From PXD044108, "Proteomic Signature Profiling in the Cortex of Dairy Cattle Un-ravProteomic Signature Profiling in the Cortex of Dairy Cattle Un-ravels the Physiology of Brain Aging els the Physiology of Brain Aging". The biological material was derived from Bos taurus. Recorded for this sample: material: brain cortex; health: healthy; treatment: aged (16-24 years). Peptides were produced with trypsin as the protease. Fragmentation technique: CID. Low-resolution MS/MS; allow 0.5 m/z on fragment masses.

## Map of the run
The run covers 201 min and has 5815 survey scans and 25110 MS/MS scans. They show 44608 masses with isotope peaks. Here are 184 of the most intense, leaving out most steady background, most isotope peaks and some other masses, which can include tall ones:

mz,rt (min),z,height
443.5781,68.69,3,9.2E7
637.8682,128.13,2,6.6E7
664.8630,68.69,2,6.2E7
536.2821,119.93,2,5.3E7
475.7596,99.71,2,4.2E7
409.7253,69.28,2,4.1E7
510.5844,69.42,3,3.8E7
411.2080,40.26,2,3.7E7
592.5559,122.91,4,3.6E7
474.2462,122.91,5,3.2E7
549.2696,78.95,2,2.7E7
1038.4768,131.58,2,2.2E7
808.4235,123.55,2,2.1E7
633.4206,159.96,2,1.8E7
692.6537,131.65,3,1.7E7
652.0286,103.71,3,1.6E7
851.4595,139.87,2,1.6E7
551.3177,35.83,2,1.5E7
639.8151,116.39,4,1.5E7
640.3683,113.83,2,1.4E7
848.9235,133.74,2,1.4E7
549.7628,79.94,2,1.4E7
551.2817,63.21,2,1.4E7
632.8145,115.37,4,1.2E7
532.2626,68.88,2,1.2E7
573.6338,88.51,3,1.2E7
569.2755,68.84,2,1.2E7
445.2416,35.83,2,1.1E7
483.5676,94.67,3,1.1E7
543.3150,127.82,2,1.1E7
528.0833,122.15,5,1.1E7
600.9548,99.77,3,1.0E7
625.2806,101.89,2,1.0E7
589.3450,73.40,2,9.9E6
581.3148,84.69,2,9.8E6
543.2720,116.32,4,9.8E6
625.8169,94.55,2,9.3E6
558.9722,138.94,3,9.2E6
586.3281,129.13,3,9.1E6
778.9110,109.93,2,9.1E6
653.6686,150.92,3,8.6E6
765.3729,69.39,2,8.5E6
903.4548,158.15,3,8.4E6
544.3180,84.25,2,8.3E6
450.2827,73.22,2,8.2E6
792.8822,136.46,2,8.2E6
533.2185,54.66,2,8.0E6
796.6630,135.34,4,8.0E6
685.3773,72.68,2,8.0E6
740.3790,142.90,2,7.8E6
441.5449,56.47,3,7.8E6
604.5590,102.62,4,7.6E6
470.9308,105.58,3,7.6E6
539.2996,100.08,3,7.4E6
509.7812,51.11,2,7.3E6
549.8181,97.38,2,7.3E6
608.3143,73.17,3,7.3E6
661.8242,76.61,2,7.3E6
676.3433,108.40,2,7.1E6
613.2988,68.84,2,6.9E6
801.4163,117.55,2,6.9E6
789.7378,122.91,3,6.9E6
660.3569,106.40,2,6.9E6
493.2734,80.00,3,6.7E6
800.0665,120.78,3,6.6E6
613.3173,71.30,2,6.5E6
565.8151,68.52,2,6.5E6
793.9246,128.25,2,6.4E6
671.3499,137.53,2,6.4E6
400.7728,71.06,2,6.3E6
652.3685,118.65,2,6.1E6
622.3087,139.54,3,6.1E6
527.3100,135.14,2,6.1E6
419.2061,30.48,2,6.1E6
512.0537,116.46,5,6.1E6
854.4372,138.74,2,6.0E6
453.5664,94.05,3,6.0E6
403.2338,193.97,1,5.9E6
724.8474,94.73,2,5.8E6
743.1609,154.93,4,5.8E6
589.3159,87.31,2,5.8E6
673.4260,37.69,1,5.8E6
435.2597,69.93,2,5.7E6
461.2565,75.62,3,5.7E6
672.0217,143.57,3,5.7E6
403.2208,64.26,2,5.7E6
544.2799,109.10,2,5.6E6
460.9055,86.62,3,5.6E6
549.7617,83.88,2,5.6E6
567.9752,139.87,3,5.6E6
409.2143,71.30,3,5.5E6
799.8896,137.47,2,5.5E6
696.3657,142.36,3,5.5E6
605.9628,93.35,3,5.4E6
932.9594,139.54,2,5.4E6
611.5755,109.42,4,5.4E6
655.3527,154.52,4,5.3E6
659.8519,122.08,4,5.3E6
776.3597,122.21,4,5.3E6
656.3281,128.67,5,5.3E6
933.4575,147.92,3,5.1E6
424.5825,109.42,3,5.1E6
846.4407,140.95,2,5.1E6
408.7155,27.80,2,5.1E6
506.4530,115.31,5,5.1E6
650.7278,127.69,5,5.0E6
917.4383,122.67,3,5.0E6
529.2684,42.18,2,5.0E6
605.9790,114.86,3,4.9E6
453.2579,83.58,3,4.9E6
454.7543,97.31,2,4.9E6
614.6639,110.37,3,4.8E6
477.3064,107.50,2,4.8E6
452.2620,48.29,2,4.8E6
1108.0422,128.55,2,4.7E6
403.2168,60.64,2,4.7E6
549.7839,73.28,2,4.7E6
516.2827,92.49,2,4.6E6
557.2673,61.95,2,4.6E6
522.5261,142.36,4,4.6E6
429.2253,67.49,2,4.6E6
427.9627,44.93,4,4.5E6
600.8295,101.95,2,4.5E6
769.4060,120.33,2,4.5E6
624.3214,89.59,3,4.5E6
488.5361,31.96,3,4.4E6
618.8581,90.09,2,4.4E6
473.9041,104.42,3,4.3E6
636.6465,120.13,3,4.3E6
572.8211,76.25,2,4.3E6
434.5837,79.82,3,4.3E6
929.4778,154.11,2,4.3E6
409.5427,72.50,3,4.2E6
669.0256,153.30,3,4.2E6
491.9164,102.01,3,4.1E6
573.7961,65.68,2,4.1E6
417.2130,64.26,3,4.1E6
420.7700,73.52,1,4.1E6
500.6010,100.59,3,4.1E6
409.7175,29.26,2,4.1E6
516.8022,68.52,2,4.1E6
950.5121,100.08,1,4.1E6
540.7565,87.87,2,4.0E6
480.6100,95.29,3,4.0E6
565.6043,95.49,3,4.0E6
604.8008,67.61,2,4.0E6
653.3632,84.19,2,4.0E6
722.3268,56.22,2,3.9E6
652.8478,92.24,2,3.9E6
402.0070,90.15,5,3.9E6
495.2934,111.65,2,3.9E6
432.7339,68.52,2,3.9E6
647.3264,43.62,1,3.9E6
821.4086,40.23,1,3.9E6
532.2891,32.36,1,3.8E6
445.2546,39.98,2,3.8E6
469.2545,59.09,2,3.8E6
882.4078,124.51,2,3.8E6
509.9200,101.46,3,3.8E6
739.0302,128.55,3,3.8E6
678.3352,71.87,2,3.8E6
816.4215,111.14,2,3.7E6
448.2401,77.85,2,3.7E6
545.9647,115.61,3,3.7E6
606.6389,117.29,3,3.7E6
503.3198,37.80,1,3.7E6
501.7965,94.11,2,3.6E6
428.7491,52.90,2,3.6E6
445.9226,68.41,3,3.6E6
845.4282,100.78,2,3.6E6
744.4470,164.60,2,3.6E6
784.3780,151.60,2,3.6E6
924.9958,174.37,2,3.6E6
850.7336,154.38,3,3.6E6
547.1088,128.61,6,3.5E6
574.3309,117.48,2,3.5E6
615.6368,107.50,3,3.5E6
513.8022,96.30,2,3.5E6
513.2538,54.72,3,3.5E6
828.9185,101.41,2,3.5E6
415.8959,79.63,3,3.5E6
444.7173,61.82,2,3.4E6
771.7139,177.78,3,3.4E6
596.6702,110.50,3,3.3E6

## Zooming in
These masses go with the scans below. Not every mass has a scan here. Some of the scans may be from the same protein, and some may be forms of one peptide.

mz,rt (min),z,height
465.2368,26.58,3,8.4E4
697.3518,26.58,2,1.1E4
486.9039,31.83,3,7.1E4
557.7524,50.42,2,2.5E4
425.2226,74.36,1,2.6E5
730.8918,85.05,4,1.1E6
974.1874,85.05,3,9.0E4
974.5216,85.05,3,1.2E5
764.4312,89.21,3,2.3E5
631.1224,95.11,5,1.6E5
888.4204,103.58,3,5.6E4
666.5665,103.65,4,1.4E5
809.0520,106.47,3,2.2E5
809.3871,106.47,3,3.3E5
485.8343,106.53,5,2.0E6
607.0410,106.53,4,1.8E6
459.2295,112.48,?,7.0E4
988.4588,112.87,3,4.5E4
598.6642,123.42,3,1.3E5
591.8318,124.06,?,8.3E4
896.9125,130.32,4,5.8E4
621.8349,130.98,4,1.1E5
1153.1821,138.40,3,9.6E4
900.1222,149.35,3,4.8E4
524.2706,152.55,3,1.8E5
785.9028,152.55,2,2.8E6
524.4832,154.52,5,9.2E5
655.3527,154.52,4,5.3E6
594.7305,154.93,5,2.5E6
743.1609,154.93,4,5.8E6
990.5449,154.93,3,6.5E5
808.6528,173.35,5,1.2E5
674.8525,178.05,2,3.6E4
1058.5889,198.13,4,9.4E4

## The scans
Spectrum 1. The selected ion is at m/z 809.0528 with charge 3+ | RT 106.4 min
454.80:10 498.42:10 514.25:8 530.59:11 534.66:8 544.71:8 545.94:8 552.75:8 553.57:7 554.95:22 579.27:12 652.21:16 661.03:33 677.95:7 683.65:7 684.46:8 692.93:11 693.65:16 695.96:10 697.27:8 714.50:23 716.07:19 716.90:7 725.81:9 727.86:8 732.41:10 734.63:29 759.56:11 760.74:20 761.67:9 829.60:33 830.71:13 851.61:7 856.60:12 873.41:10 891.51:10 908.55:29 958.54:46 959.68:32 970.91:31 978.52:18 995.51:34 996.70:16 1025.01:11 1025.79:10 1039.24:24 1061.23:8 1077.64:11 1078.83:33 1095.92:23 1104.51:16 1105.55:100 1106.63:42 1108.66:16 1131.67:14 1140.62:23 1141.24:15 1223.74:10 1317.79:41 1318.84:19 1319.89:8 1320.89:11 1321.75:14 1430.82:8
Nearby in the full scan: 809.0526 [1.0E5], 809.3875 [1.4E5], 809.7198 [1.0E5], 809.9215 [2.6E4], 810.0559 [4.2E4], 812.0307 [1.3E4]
Candidate: LRFPAEDEFPDLSGHNNHMAK (secure, 99%)
Protein: Creatine kinase B-type (CKB, Q5EA61)
What each peak is: b9 at 1105.55, b8 at 958.54, b9 13C at 1106.63, b11 at 1317.79, y9 at 995.51, y12^2+ at 661.03, b7 at 829.60, y19^2+ at 1078.83, b8 13C at 959.68, b17^2+ at 970.91, y8 at 908.55, y13^2+ at 734.63, b18^2+ at 1039.24, y6 or b6 at 714.50, y10^2+ at 554.95, b20^3+ at 760.74, b11 13C at 1318.84, b12^2+ at 716.07, y9-17 at 978.52, y10 at 1108.66, b19^2+ at 1104.51, y9 13C at 996.70, b7 13C at 830.71, y15^2+ or b15^2+ at 856.60, a9 at 1077.64, b13^2+ at 759.56, y9^2+ at 498.42, y8-17 at 891.51, y11 at 1223.74, y8^2+ at 454.80, b12 at 1430.82, y7 at 851.61

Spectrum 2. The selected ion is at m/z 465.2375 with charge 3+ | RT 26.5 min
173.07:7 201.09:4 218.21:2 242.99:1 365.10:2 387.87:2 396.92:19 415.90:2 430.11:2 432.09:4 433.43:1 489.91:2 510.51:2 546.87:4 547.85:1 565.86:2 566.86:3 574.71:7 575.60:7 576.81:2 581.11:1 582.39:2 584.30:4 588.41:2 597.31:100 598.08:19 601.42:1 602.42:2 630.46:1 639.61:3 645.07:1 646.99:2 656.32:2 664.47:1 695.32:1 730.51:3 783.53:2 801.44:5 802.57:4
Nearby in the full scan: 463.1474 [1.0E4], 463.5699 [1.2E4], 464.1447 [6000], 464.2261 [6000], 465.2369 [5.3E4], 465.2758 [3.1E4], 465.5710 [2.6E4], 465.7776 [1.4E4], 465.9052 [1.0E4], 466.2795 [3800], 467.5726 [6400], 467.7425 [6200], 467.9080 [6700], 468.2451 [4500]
Candidate: TVTNADGRTETTK (probable, 90%)
Protein: Fibrinogen alpha chain (FGA, P02672)
What each peak is: y11^2+ at 597.31, y7^2+ at 396.92, a2 at 173.07, b2 at 201.09, y10^2+ at 546.87, b6-18 at 584.30, y7-18^2+ at 387.87, y11-18^2+ at 588.41, y9^2+ at 489.91, b6 at 602.42

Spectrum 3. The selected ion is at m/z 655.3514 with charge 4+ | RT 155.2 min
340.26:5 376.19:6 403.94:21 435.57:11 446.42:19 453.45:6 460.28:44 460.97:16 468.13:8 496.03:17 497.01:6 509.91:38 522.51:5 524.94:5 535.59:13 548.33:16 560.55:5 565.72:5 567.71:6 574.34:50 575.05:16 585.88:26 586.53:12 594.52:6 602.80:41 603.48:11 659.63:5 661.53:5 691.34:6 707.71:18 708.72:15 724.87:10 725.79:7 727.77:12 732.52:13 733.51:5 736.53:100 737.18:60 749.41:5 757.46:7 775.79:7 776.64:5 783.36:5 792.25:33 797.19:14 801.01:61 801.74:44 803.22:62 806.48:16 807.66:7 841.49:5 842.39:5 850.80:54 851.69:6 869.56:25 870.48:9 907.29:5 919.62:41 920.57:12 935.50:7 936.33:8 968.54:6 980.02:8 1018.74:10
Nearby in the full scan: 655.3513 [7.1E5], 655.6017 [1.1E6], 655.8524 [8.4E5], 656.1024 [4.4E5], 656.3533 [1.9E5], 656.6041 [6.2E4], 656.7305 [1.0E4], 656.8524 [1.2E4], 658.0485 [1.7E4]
Candidate: VIHDHFGIVEGLMTTVHAITATQK (secure, 99%)
Protein: Glyceraldehyde-3-phosphate dehydrogenase (GAPDH, P10096)
What each peak is: y14^2+ at 736.53, y22^3+ at 803.22, y15^2+ at 801.01, y16^2+ at 850.80, b10^2+ or a5 at 574.34, b8^2+ at 460.28, b11^2+ at 602.80, b8 at 919.62, b9^2+ at 509.91, y11^2+ at 585.88, y8 at 869.56, b7^2+ at 403.94, b7 at 806.48, y5 at 548.33, y10^2+ at 535.59, y7 at 732.52, b8 13C at 920.57, y8^2+ at 435.57, b9 at 1018.74, b13^2+ or b20^3+ at 724.87, y8 13C at 870.48, b7 13C at 807.66, y9 at 968.54, b12^2+ at 659.63, b6 at 749.41, y6 at 661.53, y17^2+ at 907.29, y7 13C at 733.51

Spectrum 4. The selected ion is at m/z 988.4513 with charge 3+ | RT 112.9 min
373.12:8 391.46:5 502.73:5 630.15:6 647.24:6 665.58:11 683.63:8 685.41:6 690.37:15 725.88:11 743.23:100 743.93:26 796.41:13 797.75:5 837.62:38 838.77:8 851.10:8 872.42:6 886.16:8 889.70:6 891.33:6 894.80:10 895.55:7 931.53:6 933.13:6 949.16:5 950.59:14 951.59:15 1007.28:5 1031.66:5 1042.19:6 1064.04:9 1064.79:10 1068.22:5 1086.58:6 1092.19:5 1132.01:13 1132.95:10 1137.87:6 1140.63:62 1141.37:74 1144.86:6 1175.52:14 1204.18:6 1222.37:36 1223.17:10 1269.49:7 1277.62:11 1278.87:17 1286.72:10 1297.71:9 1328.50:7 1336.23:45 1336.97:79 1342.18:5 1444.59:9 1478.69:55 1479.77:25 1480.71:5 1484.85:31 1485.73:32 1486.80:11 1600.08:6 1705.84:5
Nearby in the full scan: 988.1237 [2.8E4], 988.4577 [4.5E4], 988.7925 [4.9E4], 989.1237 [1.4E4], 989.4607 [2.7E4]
Candidate: YKVEYPTMYSTDPEN(+0.98)GHIFNC(+57.02)IQR (probable, 90%)
Protein: Glutathione S-transferase 3, mitochondrial (MGST3, Q3T100)
What each peak is: y12^2+ at 743.23, y22^2+ at 1336.97, y19^2+ at 1141.37, b12 at 1478.69, y6 at 837.62, y20^2+ at 1222.37, y12 at 1485.73, b12 13C at 1479.77, y5 at 690.37, b9 at 1175.52, y7 at 950.59, y19-18^2+ at 1132.01, y12 13C at 1486.80, y15^2+ at 894.80, b18^2+ at 1064.04, y6 13C at 838.77, y17^2+ at 1042.19

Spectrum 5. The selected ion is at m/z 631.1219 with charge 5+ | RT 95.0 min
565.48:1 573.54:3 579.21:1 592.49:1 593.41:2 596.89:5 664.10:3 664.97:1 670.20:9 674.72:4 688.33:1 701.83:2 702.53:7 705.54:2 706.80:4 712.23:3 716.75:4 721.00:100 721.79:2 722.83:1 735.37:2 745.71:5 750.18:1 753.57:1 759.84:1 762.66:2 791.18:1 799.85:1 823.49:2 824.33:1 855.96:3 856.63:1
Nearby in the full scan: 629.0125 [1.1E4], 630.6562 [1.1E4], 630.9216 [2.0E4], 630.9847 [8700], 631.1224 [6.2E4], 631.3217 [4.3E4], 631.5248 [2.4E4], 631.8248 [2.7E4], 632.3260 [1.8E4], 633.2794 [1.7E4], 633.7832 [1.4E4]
Candidate: none found

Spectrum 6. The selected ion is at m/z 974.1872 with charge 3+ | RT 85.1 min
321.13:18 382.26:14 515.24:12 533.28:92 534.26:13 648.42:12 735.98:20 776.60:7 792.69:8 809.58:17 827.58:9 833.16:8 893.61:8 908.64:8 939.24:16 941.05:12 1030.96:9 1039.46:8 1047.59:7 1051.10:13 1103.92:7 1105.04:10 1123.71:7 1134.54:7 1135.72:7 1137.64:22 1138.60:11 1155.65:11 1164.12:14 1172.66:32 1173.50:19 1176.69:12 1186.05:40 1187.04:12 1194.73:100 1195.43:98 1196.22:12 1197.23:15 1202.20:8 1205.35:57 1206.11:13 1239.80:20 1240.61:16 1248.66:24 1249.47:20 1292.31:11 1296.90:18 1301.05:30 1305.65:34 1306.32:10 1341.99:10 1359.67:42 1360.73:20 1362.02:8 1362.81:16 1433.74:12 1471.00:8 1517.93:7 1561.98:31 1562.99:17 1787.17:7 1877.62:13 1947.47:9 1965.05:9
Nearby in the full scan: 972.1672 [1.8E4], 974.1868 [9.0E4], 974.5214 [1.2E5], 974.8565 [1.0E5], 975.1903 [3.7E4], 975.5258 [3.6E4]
Candidate: TPILSPQRPLTTQQPQSGTLKDPDSSK (secure, 99%)
Protein: Synapsin-2 (SYN2, A0AAA9SUQ0)
What each peak is: b22^2+ at 1194.73, y5 at 533.28, y22^2+ at 1205.35, y13 at 1359.67, b22-18^2+ or b22-17^2+ at 1186.05, y24^2+ or b12 at 1305.65, b14 at 1561.98, b24^2+ at 1301.05, y23^2+ at 1248.66, y23-18^2+ at 1239.80, y13 13C at 1360.73, y3 at 321.13, b14 13C at 1562.99, y5 13C at 534.26, b13 at 1433.74, y5-18 at 515.24, a11 at 1176.69, y6 at 648.42, y23^3+ at 833.16, y25^2+ at 1362.02, b8 at 893.61, b16 at 1787.17, y10 at 1047.59, y11 at 1134.54

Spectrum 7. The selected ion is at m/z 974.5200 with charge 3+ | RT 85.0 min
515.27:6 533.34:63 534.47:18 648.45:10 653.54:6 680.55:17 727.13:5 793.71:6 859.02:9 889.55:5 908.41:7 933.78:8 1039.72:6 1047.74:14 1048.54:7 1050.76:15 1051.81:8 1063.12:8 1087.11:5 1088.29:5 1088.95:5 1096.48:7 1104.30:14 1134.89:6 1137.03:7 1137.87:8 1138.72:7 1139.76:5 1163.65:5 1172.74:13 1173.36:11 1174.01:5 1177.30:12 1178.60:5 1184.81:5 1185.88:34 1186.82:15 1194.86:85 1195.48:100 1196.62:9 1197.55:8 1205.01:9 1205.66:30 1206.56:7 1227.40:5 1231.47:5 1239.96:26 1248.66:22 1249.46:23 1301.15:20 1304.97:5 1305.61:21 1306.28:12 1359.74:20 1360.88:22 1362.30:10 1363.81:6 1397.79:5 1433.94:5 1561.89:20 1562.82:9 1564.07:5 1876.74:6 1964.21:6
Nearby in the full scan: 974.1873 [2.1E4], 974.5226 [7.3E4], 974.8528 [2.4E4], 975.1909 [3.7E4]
Candidate: TPILSPQRPLTTQQPQSGTLKDPDSSK with an M+1 precursor (favoured, 65%) or TPILSPQRPLTTQQ(+0.98)PQSGTLKDPDSSK (outside chance, 5%) or TPILSPQ(+0.98)RPLTTQQPQSGTLKDPDSSK (outside chance, 5%)
Protein: Synapsin-2 (SYN2, A0AAA9SUQ0), if the peptide is right
What each peak is (top candidate): b22^2+ at 1194.86, y5 at 533.34, b22-18^2+ at 1185.88, y23-18^2+ at 1239.96, y23^2+ at 1248.66, y24^2+ or b12 at 1305.61, y13 at 1359.74, b24^2+ at 1301.15, b14 at 1561.89, y5 13C at 534.47, y13^2+ at 680.55, y10 at 1047.74, y6 at 648.45, y22^2+ or b11 at 1205.01, y16^2+ at 859.02, b14 13C at 1562.82, y25^3+ at 908.41, y10 13C at 1048.54, b12^2+ at 653.54, y5-18 at 515.27, b13 at 1433.94, y8 at 889.55

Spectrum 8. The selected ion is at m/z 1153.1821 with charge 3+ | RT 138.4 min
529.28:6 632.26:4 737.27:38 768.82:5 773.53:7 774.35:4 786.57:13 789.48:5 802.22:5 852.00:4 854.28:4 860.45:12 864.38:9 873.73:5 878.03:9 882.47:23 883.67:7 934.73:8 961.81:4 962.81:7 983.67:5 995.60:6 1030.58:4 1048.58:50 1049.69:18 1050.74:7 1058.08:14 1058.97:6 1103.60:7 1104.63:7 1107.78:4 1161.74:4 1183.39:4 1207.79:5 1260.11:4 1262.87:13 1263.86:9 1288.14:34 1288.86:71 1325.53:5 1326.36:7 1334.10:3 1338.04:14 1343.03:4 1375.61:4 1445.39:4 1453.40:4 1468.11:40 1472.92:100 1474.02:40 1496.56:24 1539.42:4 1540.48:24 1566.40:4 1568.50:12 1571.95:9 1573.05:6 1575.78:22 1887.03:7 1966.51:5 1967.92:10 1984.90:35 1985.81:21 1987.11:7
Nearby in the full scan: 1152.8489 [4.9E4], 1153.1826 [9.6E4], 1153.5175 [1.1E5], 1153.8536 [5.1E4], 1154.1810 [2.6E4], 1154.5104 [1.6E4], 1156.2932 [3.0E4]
Candidate: FC(+57.02)ASGPYVGEDC(+57.02)PQ(+0.98)WMVPITISTSEDSSHAK (probable, 90%)
Protein: Aminopeptidase (NPEPPS, E1BP91)
What each peak is: y14 at 1472.92, y23^2+ at 1288.86, y10 at 1048.58, y26^2+ at 1468.11, y14 13C at 1474.02, y14^2+ at 737.27, y28^2+ at 1540.48, y27^2+ at 1496.56, b8 at 882.47, y29^2+ at 1575.78, y10 13C at 1049.69, y24^2+ at 1338.04, y19^2+ at 1058.08, y12 at 1262.87, y15^2+ at 786.57, y8 at 860.45, b17-18 at 1967.92, b8-18 at 864.38, y15 at 1571.95, y12 13C at 1263.86, b8 13C at 883.67, y7 at 773.53, y5 at 529.28, y15 13C at 1573.05, b12-18 at 1325.53, y7 13C at 774.35, y10-18 at 1030.58, y22^2+ at 1260.11, y16^2+ at 852.00, y11 at 1161.74, b24-18^2+ at 1334.10

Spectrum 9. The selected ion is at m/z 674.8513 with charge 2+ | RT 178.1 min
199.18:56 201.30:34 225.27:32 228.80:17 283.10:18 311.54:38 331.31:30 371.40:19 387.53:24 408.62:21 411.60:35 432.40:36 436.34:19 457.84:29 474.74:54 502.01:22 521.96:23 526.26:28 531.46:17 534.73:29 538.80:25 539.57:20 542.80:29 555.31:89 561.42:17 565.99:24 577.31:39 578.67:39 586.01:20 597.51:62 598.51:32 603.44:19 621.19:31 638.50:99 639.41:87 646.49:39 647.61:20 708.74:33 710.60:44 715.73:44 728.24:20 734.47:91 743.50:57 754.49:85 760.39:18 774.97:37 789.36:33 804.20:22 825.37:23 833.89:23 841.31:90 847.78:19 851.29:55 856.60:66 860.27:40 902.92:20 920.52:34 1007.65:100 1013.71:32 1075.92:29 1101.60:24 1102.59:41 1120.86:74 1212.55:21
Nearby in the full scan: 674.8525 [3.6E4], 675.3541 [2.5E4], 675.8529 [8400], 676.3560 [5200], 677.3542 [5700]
Candidate: DLLSWMESIVR (secure, 99%)
Protein: Spectrin beta chain (SPTB, F1MKE9)
What each peak is: y8 at 1007.65, y6 at 734.47, y9 at 1120.86, b5-18 at 597.51, y7 at 920.52, a2 at 201.30, b5-18 13C at 598.51, b9 at 1075.92, y3 at 387.53, y5 at 603.44

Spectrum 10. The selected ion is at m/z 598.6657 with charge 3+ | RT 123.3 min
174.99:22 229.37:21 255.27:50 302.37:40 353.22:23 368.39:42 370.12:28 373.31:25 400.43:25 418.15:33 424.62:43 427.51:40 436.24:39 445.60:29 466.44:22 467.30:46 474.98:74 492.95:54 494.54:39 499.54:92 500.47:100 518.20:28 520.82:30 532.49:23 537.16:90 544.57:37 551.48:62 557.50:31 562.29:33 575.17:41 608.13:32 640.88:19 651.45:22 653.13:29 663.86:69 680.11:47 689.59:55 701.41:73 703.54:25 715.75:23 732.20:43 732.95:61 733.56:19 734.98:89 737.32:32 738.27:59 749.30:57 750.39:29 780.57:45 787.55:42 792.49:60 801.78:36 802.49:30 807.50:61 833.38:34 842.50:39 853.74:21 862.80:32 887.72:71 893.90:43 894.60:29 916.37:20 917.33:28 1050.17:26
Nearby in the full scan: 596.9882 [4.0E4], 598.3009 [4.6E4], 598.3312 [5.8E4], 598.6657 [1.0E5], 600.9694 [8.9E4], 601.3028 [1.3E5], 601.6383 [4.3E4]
Candidate: none found

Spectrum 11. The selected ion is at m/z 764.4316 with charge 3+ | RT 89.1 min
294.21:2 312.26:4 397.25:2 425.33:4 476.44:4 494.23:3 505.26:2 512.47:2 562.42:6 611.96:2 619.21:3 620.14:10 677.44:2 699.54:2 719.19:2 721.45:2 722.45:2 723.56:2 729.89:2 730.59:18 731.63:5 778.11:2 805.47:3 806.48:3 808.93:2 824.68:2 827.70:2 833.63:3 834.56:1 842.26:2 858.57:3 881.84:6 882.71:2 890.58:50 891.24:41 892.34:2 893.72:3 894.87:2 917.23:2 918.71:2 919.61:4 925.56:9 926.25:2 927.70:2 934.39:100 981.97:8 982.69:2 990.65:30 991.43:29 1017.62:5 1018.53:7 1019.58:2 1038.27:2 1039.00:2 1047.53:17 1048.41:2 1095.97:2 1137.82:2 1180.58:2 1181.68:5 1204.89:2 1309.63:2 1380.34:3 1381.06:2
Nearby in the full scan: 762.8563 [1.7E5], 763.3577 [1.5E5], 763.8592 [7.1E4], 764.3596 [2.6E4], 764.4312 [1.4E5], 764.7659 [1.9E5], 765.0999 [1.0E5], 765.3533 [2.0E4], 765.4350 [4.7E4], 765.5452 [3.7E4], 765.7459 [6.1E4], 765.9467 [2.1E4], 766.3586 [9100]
Relative to scan 6, the neutral mass is about 629.27 Da lighter. Recurring here: that scan's b8. Shifted by that mass, divided by the ion's charge: that scan's y13 to 730.59 (y7 here), y22^2+ to 890.58 (y16^2+ here), y23^2+ to 934.39 (y17^2+ here), y25^2+ to 1047.53 (y19^2+ here).
Candidate: TPILSPQRPLTTQQPQSGTLK (secure, 99%)
Protein: Synapsin-2 (SYN2, A0AAA9SUQ0)
What each peak is: y17^2+ at 934.39, y16^2+ at 890.58, b9 or y18^2+ at 990.65, y7 at 730.59, y19^2+ at 1047.53, y7 13C at 731.63, b4 at 425.33, b3 at 312.26, b8 at 893.72, y8 at 858.57, b3-18 at 294.21, b5 at 512.47

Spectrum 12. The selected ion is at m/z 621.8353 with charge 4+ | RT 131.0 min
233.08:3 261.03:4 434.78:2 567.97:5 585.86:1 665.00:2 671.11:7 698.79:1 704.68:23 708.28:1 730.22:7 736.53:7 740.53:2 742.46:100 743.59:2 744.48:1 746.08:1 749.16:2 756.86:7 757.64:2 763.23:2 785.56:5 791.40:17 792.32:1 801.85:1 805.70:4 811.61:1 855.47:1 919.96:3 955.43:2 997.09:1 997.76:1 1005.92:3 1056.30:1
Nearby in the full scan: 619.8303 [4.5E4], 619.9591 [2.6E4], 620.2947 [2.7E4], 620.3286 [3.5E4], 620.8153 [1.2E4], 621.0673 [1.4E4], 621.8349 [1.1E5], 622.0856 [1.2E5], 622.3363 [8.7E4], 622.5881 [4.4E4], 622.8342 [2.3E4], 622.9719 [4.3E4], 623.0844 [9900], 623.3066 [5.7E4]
Candidate: IFLTTAEVIAQQVSDKHLEEGR (secure, 99%)
Protein: Malic enzyme (ME1, B8Y898)
What each peak is: y20^3+ or b14-18^2+ at 742.46, y19^3+ or y12-18^2+ at 704.68, y21^3+ at 791.40, y14^2+ at 805.70, b2 at 261.03, a2 at 233.08, y16^2+ at 919.96, y18^2+ at 1005.92, y13^2+ at 749.16

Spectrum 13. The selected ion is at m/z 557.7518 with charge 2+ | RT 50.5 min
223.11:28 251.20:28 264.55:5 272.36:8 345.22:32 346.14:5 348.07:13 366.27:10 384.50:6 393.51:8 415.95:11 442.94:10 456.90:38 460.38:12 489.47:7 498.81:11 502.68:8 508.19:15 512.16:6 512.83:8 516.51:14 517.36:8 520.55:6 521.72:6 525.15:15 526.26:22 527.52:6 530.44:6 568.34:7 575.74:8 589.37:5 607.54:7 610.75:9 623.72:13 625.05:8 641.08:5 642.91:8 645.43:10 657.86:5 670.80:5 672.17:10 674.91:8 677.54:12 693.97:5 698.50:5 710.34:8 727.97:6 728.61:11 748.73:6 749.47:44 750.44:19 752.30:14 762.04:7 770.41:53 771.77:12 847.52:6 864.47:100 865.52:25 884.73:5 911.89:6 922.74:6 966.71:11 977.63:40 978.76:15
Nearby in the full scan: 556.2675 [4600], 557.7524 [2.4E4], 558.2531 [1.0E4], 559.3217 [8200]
Candidate: HLDC(+57.02)EDLGR (secure, 99%)
Protein: Cholesterol 24-hydroxylase (CYP46A1, A0A3Q1M568)
What each peak is: y7 at 864.47, b6 at 770.41, y6 at 749.47, y8 at 977.63, y3 at 345.22, a2 at 223.11, b2 at 251.20, y7 13C at 865.52, b4 at 526.26, y6 13C at 750.44, y8 13C at 978.76, b6-18 at 752.30, y4 at 460.38, b3 at 366.27, y8^2+ at 489.47, y7-17 at 847.52, y5 at 589.37

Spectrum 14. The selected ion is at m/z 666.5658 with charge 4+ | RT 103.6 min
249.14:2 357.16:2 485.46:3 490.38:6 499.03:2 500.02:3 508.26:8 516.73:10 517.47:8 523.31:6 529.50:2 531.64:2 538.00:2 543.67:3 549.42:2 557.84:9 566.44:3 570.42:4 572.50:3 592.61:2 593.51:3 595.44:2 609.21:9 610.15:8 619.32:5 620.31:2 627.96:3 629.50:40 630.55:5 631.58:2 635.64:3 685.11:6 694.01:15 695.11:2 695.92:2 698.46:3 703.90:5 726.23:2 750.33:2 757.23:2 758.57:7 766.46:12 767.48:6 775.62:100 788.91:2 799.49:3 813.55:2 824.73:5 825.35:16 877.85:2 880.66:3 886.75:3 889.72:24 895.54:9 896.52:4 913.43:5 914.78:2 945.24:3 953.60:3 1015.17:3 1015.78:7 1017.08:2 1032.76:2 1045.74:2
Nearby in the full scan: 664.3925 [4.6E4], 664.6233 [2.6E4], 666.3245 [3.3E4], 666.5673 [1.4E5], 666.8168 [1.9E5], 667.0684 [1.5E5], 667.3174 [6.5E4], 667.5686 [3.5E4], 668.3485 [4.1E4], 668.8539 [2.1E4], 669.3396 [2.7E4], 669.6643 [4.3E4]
Candidate: KLNEC(+57.02)LQEVYEPDWPGRDEASK (probable, 90%)
Protein: Myc box-dependent-interacting protein 1 (BIN1, E1BNG8)
What each peak is: y13^2+ at 775.62, y11^2+ at 629.50, y15^2+ at 889.72, y14^2+ at 825.35, y12^2+ at 694.01, y13-18^2+ at 766.46, b9^2+ at 557.84, b11^2+ at 703.90, y16^2+ at 953.60

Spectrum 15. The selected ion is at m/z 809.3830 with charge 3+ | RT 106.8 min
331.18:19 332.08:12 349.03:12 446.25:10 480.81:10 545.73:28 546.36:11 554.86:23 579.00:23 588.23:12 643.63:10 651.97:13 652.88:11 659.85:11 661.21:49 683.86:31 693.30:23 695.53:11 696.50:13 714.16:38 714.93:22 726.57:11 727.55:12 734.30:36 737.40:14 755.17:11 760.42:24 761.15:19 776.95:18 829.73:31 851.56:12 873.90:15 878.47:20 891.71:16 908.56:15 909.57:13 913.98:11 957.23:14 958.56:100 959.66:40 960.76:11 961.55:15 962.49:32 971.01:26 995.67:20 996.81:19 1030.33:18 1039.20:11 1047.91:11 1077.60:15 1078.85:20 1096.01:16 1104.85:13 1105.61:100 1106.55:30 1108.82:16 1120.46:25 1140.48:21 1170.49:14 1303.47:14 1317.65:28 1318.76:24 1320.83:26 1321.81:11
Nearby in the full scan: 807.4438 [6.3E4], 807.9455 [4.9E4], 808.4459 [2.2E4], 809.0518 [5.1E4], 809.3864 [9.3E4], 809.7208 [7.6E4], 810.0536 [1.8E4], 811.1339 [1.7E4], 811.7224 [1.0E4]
Candidate: no reliable match

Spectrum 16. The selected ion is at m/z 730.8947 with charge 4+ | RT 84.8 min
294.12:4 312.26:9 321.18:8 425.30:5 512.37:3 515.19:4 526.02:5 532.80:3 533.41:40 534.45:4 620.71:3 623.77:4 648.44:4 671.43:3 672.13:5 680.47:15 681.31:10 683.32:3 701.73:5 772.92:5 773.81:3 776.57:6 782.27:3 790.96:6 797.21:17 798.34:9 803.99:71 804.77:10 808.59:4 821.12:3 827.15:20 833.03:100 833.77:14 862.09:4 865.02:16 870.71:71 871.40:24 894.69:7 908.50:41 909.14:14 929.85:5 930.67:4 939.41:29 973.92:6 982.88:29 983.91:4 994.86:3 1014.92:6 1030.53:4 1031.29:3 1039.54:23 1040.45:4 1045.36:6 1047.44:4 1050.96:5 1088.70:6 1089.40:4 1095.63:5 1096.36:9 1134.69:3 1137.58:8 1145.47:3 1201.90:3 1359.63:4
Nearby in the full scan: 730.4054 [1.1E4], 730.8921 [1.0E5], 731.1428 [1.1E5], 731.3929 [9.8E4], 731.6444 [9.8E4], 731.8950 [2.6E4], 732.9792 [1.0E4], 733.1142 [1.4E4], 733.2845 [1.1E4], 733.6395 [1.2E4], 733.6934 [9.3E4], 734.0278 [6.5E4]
The same neutral mass as scan 6, at another charge and at about the same time. Recurring here: that scan's y3, y5, y6, y10, y11, y13 and y23^3+.
Candidate: TPILSPQRPLTTQQPQSGTLKDPDSSK (secure, 99%)
Protein: Synapsin-2 (SYN2, A0AAA9SUQ0)
What each peak is: y23^3+ at 833.03, y22^3+ at 803.99, y24^3+ at 870.71, y25^3+ at 908.50, y5 at 533.41, y8-18 at 871.40, y23-18^3+ or y23-17^3+ at 827.15, b22^3+ at 797.21, y13^2+ at 680.47, b3 at 312.26, y3 at 321.18, y7 at 776.57, b4 at 425.30, y5 13C at 534.45, y10 at 1047.44, y6 at 648.44, y10-17 at 1030.53, y15^2+ at 808.59, y13 at 1359.63, b5 at 512.37, y11 at 1134.69

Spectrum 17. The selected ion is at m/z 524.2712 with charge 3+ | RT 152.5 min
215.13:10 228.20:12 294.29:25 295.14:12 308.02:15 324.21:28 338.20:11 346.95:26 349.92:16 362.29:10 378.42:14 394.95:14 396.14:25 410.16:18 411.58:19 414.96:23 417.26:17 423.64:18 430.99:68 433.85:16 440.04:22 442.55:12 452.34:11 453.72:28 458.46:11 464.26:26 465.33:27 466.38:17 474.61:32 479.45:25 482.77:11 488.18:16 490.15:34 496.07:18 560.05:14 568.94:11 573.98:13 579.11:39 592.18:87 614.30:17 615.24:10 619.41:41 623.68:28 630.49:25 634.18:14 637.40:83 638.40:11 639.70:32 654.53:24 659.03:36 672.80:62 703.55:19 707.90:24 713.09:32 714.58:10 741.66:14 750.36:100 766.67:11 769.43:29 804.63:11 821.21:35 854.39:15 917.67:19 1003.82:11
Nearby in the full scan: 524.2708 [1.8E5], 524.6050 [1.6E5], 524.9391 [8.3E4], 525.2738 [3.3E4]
Candidate: FC(+57.02)NGLTQIETLFK (secure, 99%)
Protein: Creatine kinase B-type (CKB, Q5EA61)
What each peak is: y6 at 750.36, b5 at 592.18, y5 at 637.40, b7 at 821.21, y8^2+ at 490.15, b12^2+ at 713.09, b11^2+ at 639.70, y2 at 294.29, b11-18^2+ at 630.49, y7^2+ at 440.04, b2 at 308.02, y5 13C at 638.40

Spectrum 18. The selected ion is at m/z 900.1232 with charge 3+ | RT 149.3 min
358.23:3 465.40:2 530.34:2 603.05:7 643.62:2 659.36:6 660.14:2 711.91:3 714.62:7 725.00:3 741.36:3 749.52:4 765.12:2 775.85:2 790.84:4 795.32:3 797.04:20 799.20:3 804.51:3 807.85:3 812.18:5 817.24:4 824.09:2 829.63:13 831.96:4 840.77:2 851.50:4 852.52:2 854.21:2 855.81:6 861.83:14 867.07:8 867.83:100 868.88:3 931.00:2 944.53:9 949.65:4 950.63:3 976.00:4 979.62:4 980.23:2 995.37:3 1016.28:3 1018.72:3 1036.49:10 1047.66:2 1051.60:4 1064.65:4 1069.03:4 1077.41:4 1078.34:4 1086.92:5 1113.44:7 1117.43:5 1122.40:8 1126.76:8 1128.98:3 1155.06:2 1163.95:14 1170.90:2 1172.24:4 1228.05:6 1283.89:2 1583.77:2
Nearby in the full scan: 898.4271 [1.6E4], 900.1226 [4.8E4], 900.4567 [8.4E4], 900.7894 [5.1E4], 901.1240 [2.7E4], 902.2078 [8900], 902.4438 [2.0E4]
Compared with scan 3, the neutral mass is about 79.97 Da heavier. Recurring here: scan 3's b6, b9 and b12^2+. Moved by the same mass, divided by the ion's charge: scan 3's y6 to 741.36, y8 to 949.65, y22^3+ to 829.63.
Candidate: VIHDHFGIVEGLMTTVHAITAT(+79.97)QK (uncertain, 55%) or VIHDHFGIVEGLMTTVHAIT(+79.97)ATQK (uncertain, 40%)
Positional isomers that this scan does not fully resolve.
Protein: Glyceraldehyde-3-phosphate dehydrogenase (GAPDH, P10096)
What each peak is (top candidate): parent-98^3+ at 867.83, y22-98^3+ at 797.04, b22-98^2+ at 1163.95, y22^3+ at 829.63, b19^2+ at 1036.49, b12^2+ at 659.36, y8-98 at 851.50, b6 at 749.52, y8 at 949.65, b18^2+ at 979.62, y10-98 at 1051.60, y7-17 at 795.32, y3-98 at 358.23, y6 at 741.36, b9 at 1018.72, b4 at 465.40, y5-98 at 530.34, y8-98 13C at 852.52

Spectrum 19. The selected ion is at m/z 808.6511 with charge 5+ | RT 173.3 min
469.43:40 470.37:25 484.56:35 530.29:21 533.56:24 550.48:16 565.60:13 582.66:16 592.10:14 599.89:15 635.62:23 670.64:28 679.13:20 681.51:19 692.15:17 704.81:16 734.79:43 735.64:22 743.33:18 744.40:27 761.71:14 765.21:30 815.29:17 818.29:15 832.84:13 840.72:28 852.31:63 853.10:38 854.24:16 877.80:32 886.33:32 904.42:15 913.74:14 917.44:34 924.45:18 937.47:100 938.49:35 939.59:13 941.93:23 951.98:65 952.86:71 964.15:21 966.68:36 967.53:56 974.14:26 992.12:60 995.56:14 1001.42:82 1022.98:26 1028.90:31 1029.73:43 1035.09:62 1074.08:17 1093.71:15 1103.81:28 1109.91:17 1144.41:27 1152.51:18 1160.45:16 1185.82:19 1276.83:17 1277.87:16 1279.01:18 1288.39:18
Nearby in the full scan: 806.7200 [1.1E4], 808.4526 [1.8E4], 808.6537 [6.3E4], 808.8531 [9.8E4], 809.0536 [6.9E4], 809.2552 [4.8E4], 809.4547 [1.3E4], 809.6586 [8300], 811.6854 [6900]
Candidate: LRVDPVNFKLLSHSLLVTLASHLPSDFTPAVHASLDK with an M+1 precursor (uncertain, 60%) or LRVDPVN(+0.98)FKLLSHSLLVTLASHLPSDFTPAVHASLDK (outside chance, 15%) or LR(+0.98)VDPVNFKLLSHSLLVTLASHLPSDFTPAVHASLDK (outside chance, 10%)
Protein: Hemoglobin subunit alpha (HBA, P01966) (or a close relative)
What each peak is (top candidate): y9 at 937.47, y9^2+ at 469.43, b17^2+ at 966.68, y9 13C at 938.49, b4 at 484.56, b16^2+ at 917.44, y6 at 670.64, y21^2+ at 1103.81, y8 at 840.72, y5 at 533.56, b8 at 941.93, y11 at 1185.82, y14^2+ at 743.33, b11-17 at 1279.01, b12^2+ at 692.15, b19^2+ at 1074.08, y22^2+ at 1160.45, b10^2+ at 592.10, a8 or b25^3+ at 913.74

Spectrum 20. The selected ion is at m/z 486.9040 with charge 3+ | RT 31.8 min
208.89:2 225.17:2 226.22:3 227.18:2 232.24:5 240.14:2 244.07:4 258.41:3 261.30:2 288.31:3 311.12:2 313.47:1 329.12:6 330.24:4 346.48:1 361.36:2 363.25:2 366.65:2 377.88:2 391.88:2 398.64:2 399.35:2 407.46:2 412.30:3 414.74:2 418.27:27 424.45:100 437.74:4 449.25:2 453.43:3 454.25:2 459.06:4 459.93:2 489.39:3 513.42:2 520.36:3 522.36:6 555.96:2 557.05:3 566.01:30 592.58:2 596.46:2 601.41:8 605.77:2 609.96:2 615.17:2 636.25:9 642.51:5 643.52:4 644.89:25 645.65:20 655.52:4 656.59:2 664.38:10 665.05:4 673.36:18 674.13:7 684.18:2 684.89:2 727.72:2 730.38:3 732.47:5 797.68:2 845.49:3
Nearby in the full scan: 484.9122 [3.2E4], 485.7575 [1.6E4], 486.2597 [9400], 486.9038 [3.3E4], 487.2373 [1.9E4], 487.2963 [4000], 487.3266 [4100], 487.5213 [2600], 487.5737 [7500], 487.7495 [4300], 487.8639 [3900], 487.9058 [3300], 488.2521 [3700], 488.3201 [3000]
Candidate: LGSASSSHSGVQEGR (secure, 99%)
Protein: Calcium/calmodulin-dependent protein kinase type IV (CAMK4, A0A3Q1M5T5)
What each peak is: y13-18^3+ at 424.45, y11^2+ at 566.01, y13^2+ at 644.89, y14^2+ at 673.36, y14-18^2+ at 664.38, y13-18^2+ or y13-17^2+ at 636.25, y12^2+ at 601.41, y10^2+ at 522.36, b4 at 329.12, y2 at 232.24, y7 at 732.47, y4 at 489.39, b3 at 258.41

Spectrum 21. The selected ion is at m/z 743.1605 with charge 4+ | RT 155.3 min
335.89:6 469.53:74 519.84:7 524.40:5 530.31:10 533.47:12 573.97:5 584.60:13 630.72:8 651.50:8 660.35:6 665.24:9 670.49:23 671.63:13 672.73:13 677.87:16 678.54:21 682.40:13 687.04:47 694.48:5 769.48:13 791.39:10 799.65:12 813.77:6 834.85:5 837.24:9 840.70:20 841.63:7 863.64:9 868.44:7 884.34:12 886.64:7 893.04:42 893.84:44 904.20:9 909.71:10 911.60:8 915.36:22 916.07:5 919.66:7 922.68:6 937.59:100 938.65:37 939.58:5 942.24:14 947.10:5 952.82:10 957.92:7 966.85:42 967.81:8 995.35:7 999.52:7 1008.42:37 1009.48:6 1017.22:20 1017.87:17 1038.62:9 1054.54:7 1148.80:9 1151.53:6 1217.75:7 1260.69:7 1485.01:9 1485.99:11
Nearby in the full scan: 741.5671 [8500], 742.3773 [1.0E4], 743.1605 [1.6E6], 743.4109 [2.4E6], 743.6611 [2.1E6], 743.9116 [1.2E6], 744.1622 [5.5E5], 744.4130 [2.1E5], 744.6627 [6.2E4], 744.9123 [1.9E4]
Candidate: LLSHSLLVTLASHLPSDFTPAVHASLDK (secure, 99%)
Protein: Hemoglobin subunit alpha (HBA, P01966) (or a close relative)
What each peak is: y9 at 937.59, y9^2+ at 469.53, b13^2+ at 687.04, b18^2+ at 966.85, b17^2+ at 893.04, y9 13C at 938.65, b19-18^2+ at 1008.42, y6 at 670.49, y26^3+ at 915.36, y8 or y24^3+ at 840.70, b19^2+ at 1017.22, b27^3+ at 942.24, y7 at 769.48, y6 13C at 671.63, y5 at 533.47, y15^2+ at 799.65, b17-18^2+ at 884.34, b14 at 1485.99, b8 at 863.64, b24^3+ at 837.24, b11 at 1148.80, y10 at 1038.62, y17^2+ at 911.60, b6 at 651.50, b12-18 at 1217.75, y10^2+ at 519.84, y9-18 at 919.66, y6^2+ at 335.89, y13^2+ at 694.48, y18^2+ at 947.10

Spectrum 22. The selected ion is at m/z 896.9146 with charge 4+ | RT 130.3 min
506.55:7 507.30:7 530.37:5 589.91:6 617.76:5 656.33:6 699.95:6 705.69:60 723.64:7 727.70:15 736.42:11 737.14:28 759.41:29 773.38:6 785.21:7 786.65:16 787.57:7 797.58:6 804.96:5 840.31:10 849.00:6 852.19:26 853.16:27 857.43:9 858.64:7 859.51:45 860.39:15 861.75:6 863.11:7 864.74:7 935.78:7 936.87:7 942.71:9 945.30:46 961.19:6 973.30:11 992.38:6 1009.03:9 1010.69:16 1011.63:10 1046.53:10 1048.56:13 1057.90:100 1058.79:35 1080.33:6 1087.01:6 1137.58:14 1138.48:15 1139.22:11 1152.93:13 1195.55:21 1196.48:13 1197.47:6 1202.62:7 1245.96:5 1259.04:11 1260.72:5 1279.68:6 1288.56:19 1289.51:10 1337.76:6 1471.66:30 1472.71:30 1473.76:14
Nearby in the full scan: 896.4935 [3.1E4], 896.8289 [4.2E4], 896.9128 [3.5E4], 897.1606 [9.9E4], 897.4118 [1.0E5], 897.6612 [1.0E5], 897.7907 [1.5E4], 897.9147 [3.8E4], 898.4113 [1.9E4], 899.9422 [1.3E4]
Compared with scan 8, the neutral mass is about 127.10 Da heavier. Shared peaks include that scan's y7, y10, y14^2+, y15^2+, y16^2+, y19^2+, y23^2+ and y24^2+.
Candidate: KFC(+57.02)ASGPYVGEDC(+57.02)PQWMVPITISTSEDSSHAK (secure, 99%)
Protein: Aminopeptidase (NPEPPS, E1BP91)
What each peak is: y19^2+ at 1057.90, y19^3+ at 705.69, y17^2+ at 945.30, y23^3+ at 859.51, b13 at 1471.66, y14^2+ at 737.14, y16^2+ at 852.19, y23^2+ at 1288.56, y15^2+ at 786.65, b9 at 1010.69, y20^2+ at 1137.58, y10 at 1048.56, y31^3+ or b20-18^2+ at 1152.93, b13^2+ at 736.42, b9 13C at 1011.63, y22^3+ at 840.31, y18^2+ at 1009.03, b15^2+ at 849.00, y7 at 773.38, y24^2+ at 1337.76, b12^2+ at 656.33

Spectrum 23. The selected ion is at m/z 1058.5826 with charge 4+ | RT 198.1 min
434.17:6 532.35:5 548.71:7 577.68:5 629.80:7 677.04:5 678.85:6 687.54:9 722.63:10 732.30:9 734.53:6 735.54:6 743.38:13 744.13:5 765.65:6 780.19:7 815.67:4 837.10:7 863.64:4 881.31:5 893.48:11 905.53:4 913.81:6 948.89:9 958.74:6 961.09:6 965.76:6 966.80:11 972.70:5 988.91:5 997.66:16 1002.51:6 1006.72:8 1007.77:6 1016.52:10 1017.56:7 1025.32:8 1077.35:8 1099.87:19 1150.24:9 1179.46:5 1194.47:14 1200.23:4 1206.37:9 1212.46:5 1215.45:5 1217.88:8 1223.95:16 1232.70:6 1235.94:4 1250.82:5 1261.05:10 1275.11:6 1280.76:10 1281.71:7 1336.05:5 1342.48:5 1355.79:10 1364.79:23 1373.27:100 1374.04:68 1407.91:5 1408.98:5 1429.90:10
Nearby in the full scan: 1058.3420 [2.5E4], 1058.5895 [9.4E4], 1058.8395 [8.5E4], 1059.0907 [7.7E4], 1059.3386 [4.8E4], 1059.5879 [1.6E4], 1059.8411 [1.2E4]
Candidate: no reliable match

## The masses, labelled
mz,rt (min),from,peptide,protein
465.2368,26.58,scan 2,TVTNADGRTETTK,FGA
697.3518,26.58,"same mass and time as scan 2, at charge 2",TVTNADGRTETTK,FGA
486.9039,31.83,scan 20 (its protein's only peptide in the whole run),LGSASSSHSGVQEGR,CAMK4 (rests on one peptide)
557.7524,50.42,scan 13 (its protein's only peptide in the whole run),HLDC(+57.02)EDLGR,CYP46A1 (rests on one peptide)
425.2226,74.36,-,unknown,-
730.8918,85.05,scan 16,TPILSPQRPLTTQQPQSGTLKDPDSSK,SYN2
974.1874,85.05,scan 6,TPILSPQRPLTTQQPQSGTLKDPDSSK,SYN2
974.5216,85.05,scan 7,TPILSPQRPLTTQQPQSGTLKDPDSSK with an M+1 precursor (uncertain),"SYN2, if the peptide is right"
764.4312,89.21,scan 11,TPILSPQRPLTTQQPQSGTLK,SYN2
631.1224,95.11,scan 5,unknown,-
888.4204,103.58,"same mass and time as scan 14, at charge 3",KLNEC(+57.02)LQEVYEPDWPGRDEASK,BIN1
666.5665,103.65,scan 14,KLNEC(+57.02)LQEVYEPDWPGRDEASK,BIN1
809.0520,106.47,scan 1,LRFPAEDEFPDLSGHNNHMAK,CKB
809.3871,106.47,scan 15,unknown,-
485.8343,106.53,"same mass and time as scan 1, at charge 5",LRFPAEDEFPDLSGHNNHMAK,CKB
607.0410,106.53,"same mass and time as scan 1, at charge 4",LRFPAEDEFPDLSGHNNHMAK,CKB
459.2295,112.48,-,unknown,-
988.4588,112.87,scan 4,YKVEYPTMYSTDPEN(+0.98)GHIFNC(+57.02)IQR,MGST3
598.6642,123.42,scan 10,unknown,-
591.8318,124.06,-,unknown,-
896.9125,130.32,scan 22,KFC(+57.02)ASGPYVGEDC(+57.02)PQWMVPITISTSEDSSHAK,NPEPPS
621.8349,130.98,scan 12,IFLTTAEVIAQQVSDKHLEEGR,ME1
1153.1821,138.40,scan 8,FC(+57.02)ASGPYVGEDC(+57.02)PQ(+0.98)WMVPITISTSEDSSHAK,NPEPPS
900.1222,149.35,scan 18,VIHDHFGIVEGLMTTVHAITAT(+79.97)QK (site uncertain),GAPDH
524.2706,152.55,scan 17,FC(+57.02)NGLTQIETLFK,CKB
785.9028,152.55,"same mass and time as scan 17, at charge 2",FC(+57.02)NGLTQIETLFK,CKB
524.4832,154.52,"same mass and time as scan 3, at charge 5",VIHDHFGIVEGLMTTVHAITATQK,GAPDH
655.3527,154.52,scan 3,VIHDHFGIVEGLMTTVHAITATQK,GAPDH
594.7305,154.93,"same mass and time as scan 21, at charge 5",LLSHSLLVTLASHLPSDFTPAVHASLDK,HBA (or a close relative)
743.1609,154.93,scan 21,LLSHSLLVTLASHLPSDFTPAVHASLDK,HBA (or a close relative)
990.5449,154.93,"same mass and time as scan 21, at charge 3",LLSHSLLVTLASHLPSDFTPAVHASLDK,HBA (or a close relative)
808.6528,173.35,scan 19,LRVDPVNFKLLSHSLLVTLASHLPSDFTPAVHASLDK with an M+1 precursor (modification uncertain),HBA (or a close relative)
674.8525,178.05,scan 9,DLLSWMESIVR,SPTB
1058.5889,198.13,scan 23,unknown,-

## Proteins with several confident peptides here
- Scans 1 and 17: 2 peptides of Creatine kinase B-type (CKB, Q5EA61). These scans cover residues 12-32 and 253-265 of its 381 residues.
- Scans 6, 11 and 16: 2 peptides of Synapsin-2 (SYN2, A0AAA9SUQ0). These scans cover residues 424-450 of its 587 residues. Scan 7 may belong here too.
- Scans 8 and 22: 2 peptides of Aminopeptidase (NPEPPS, E1BP91). These scans cover residues 527-558 of its 921 residues.
- Scans 19 and 21: 2 peptides of Hemoglobin subunit alpha (HBA, P01966). These scans cover residues 92-128 of its 142 residues.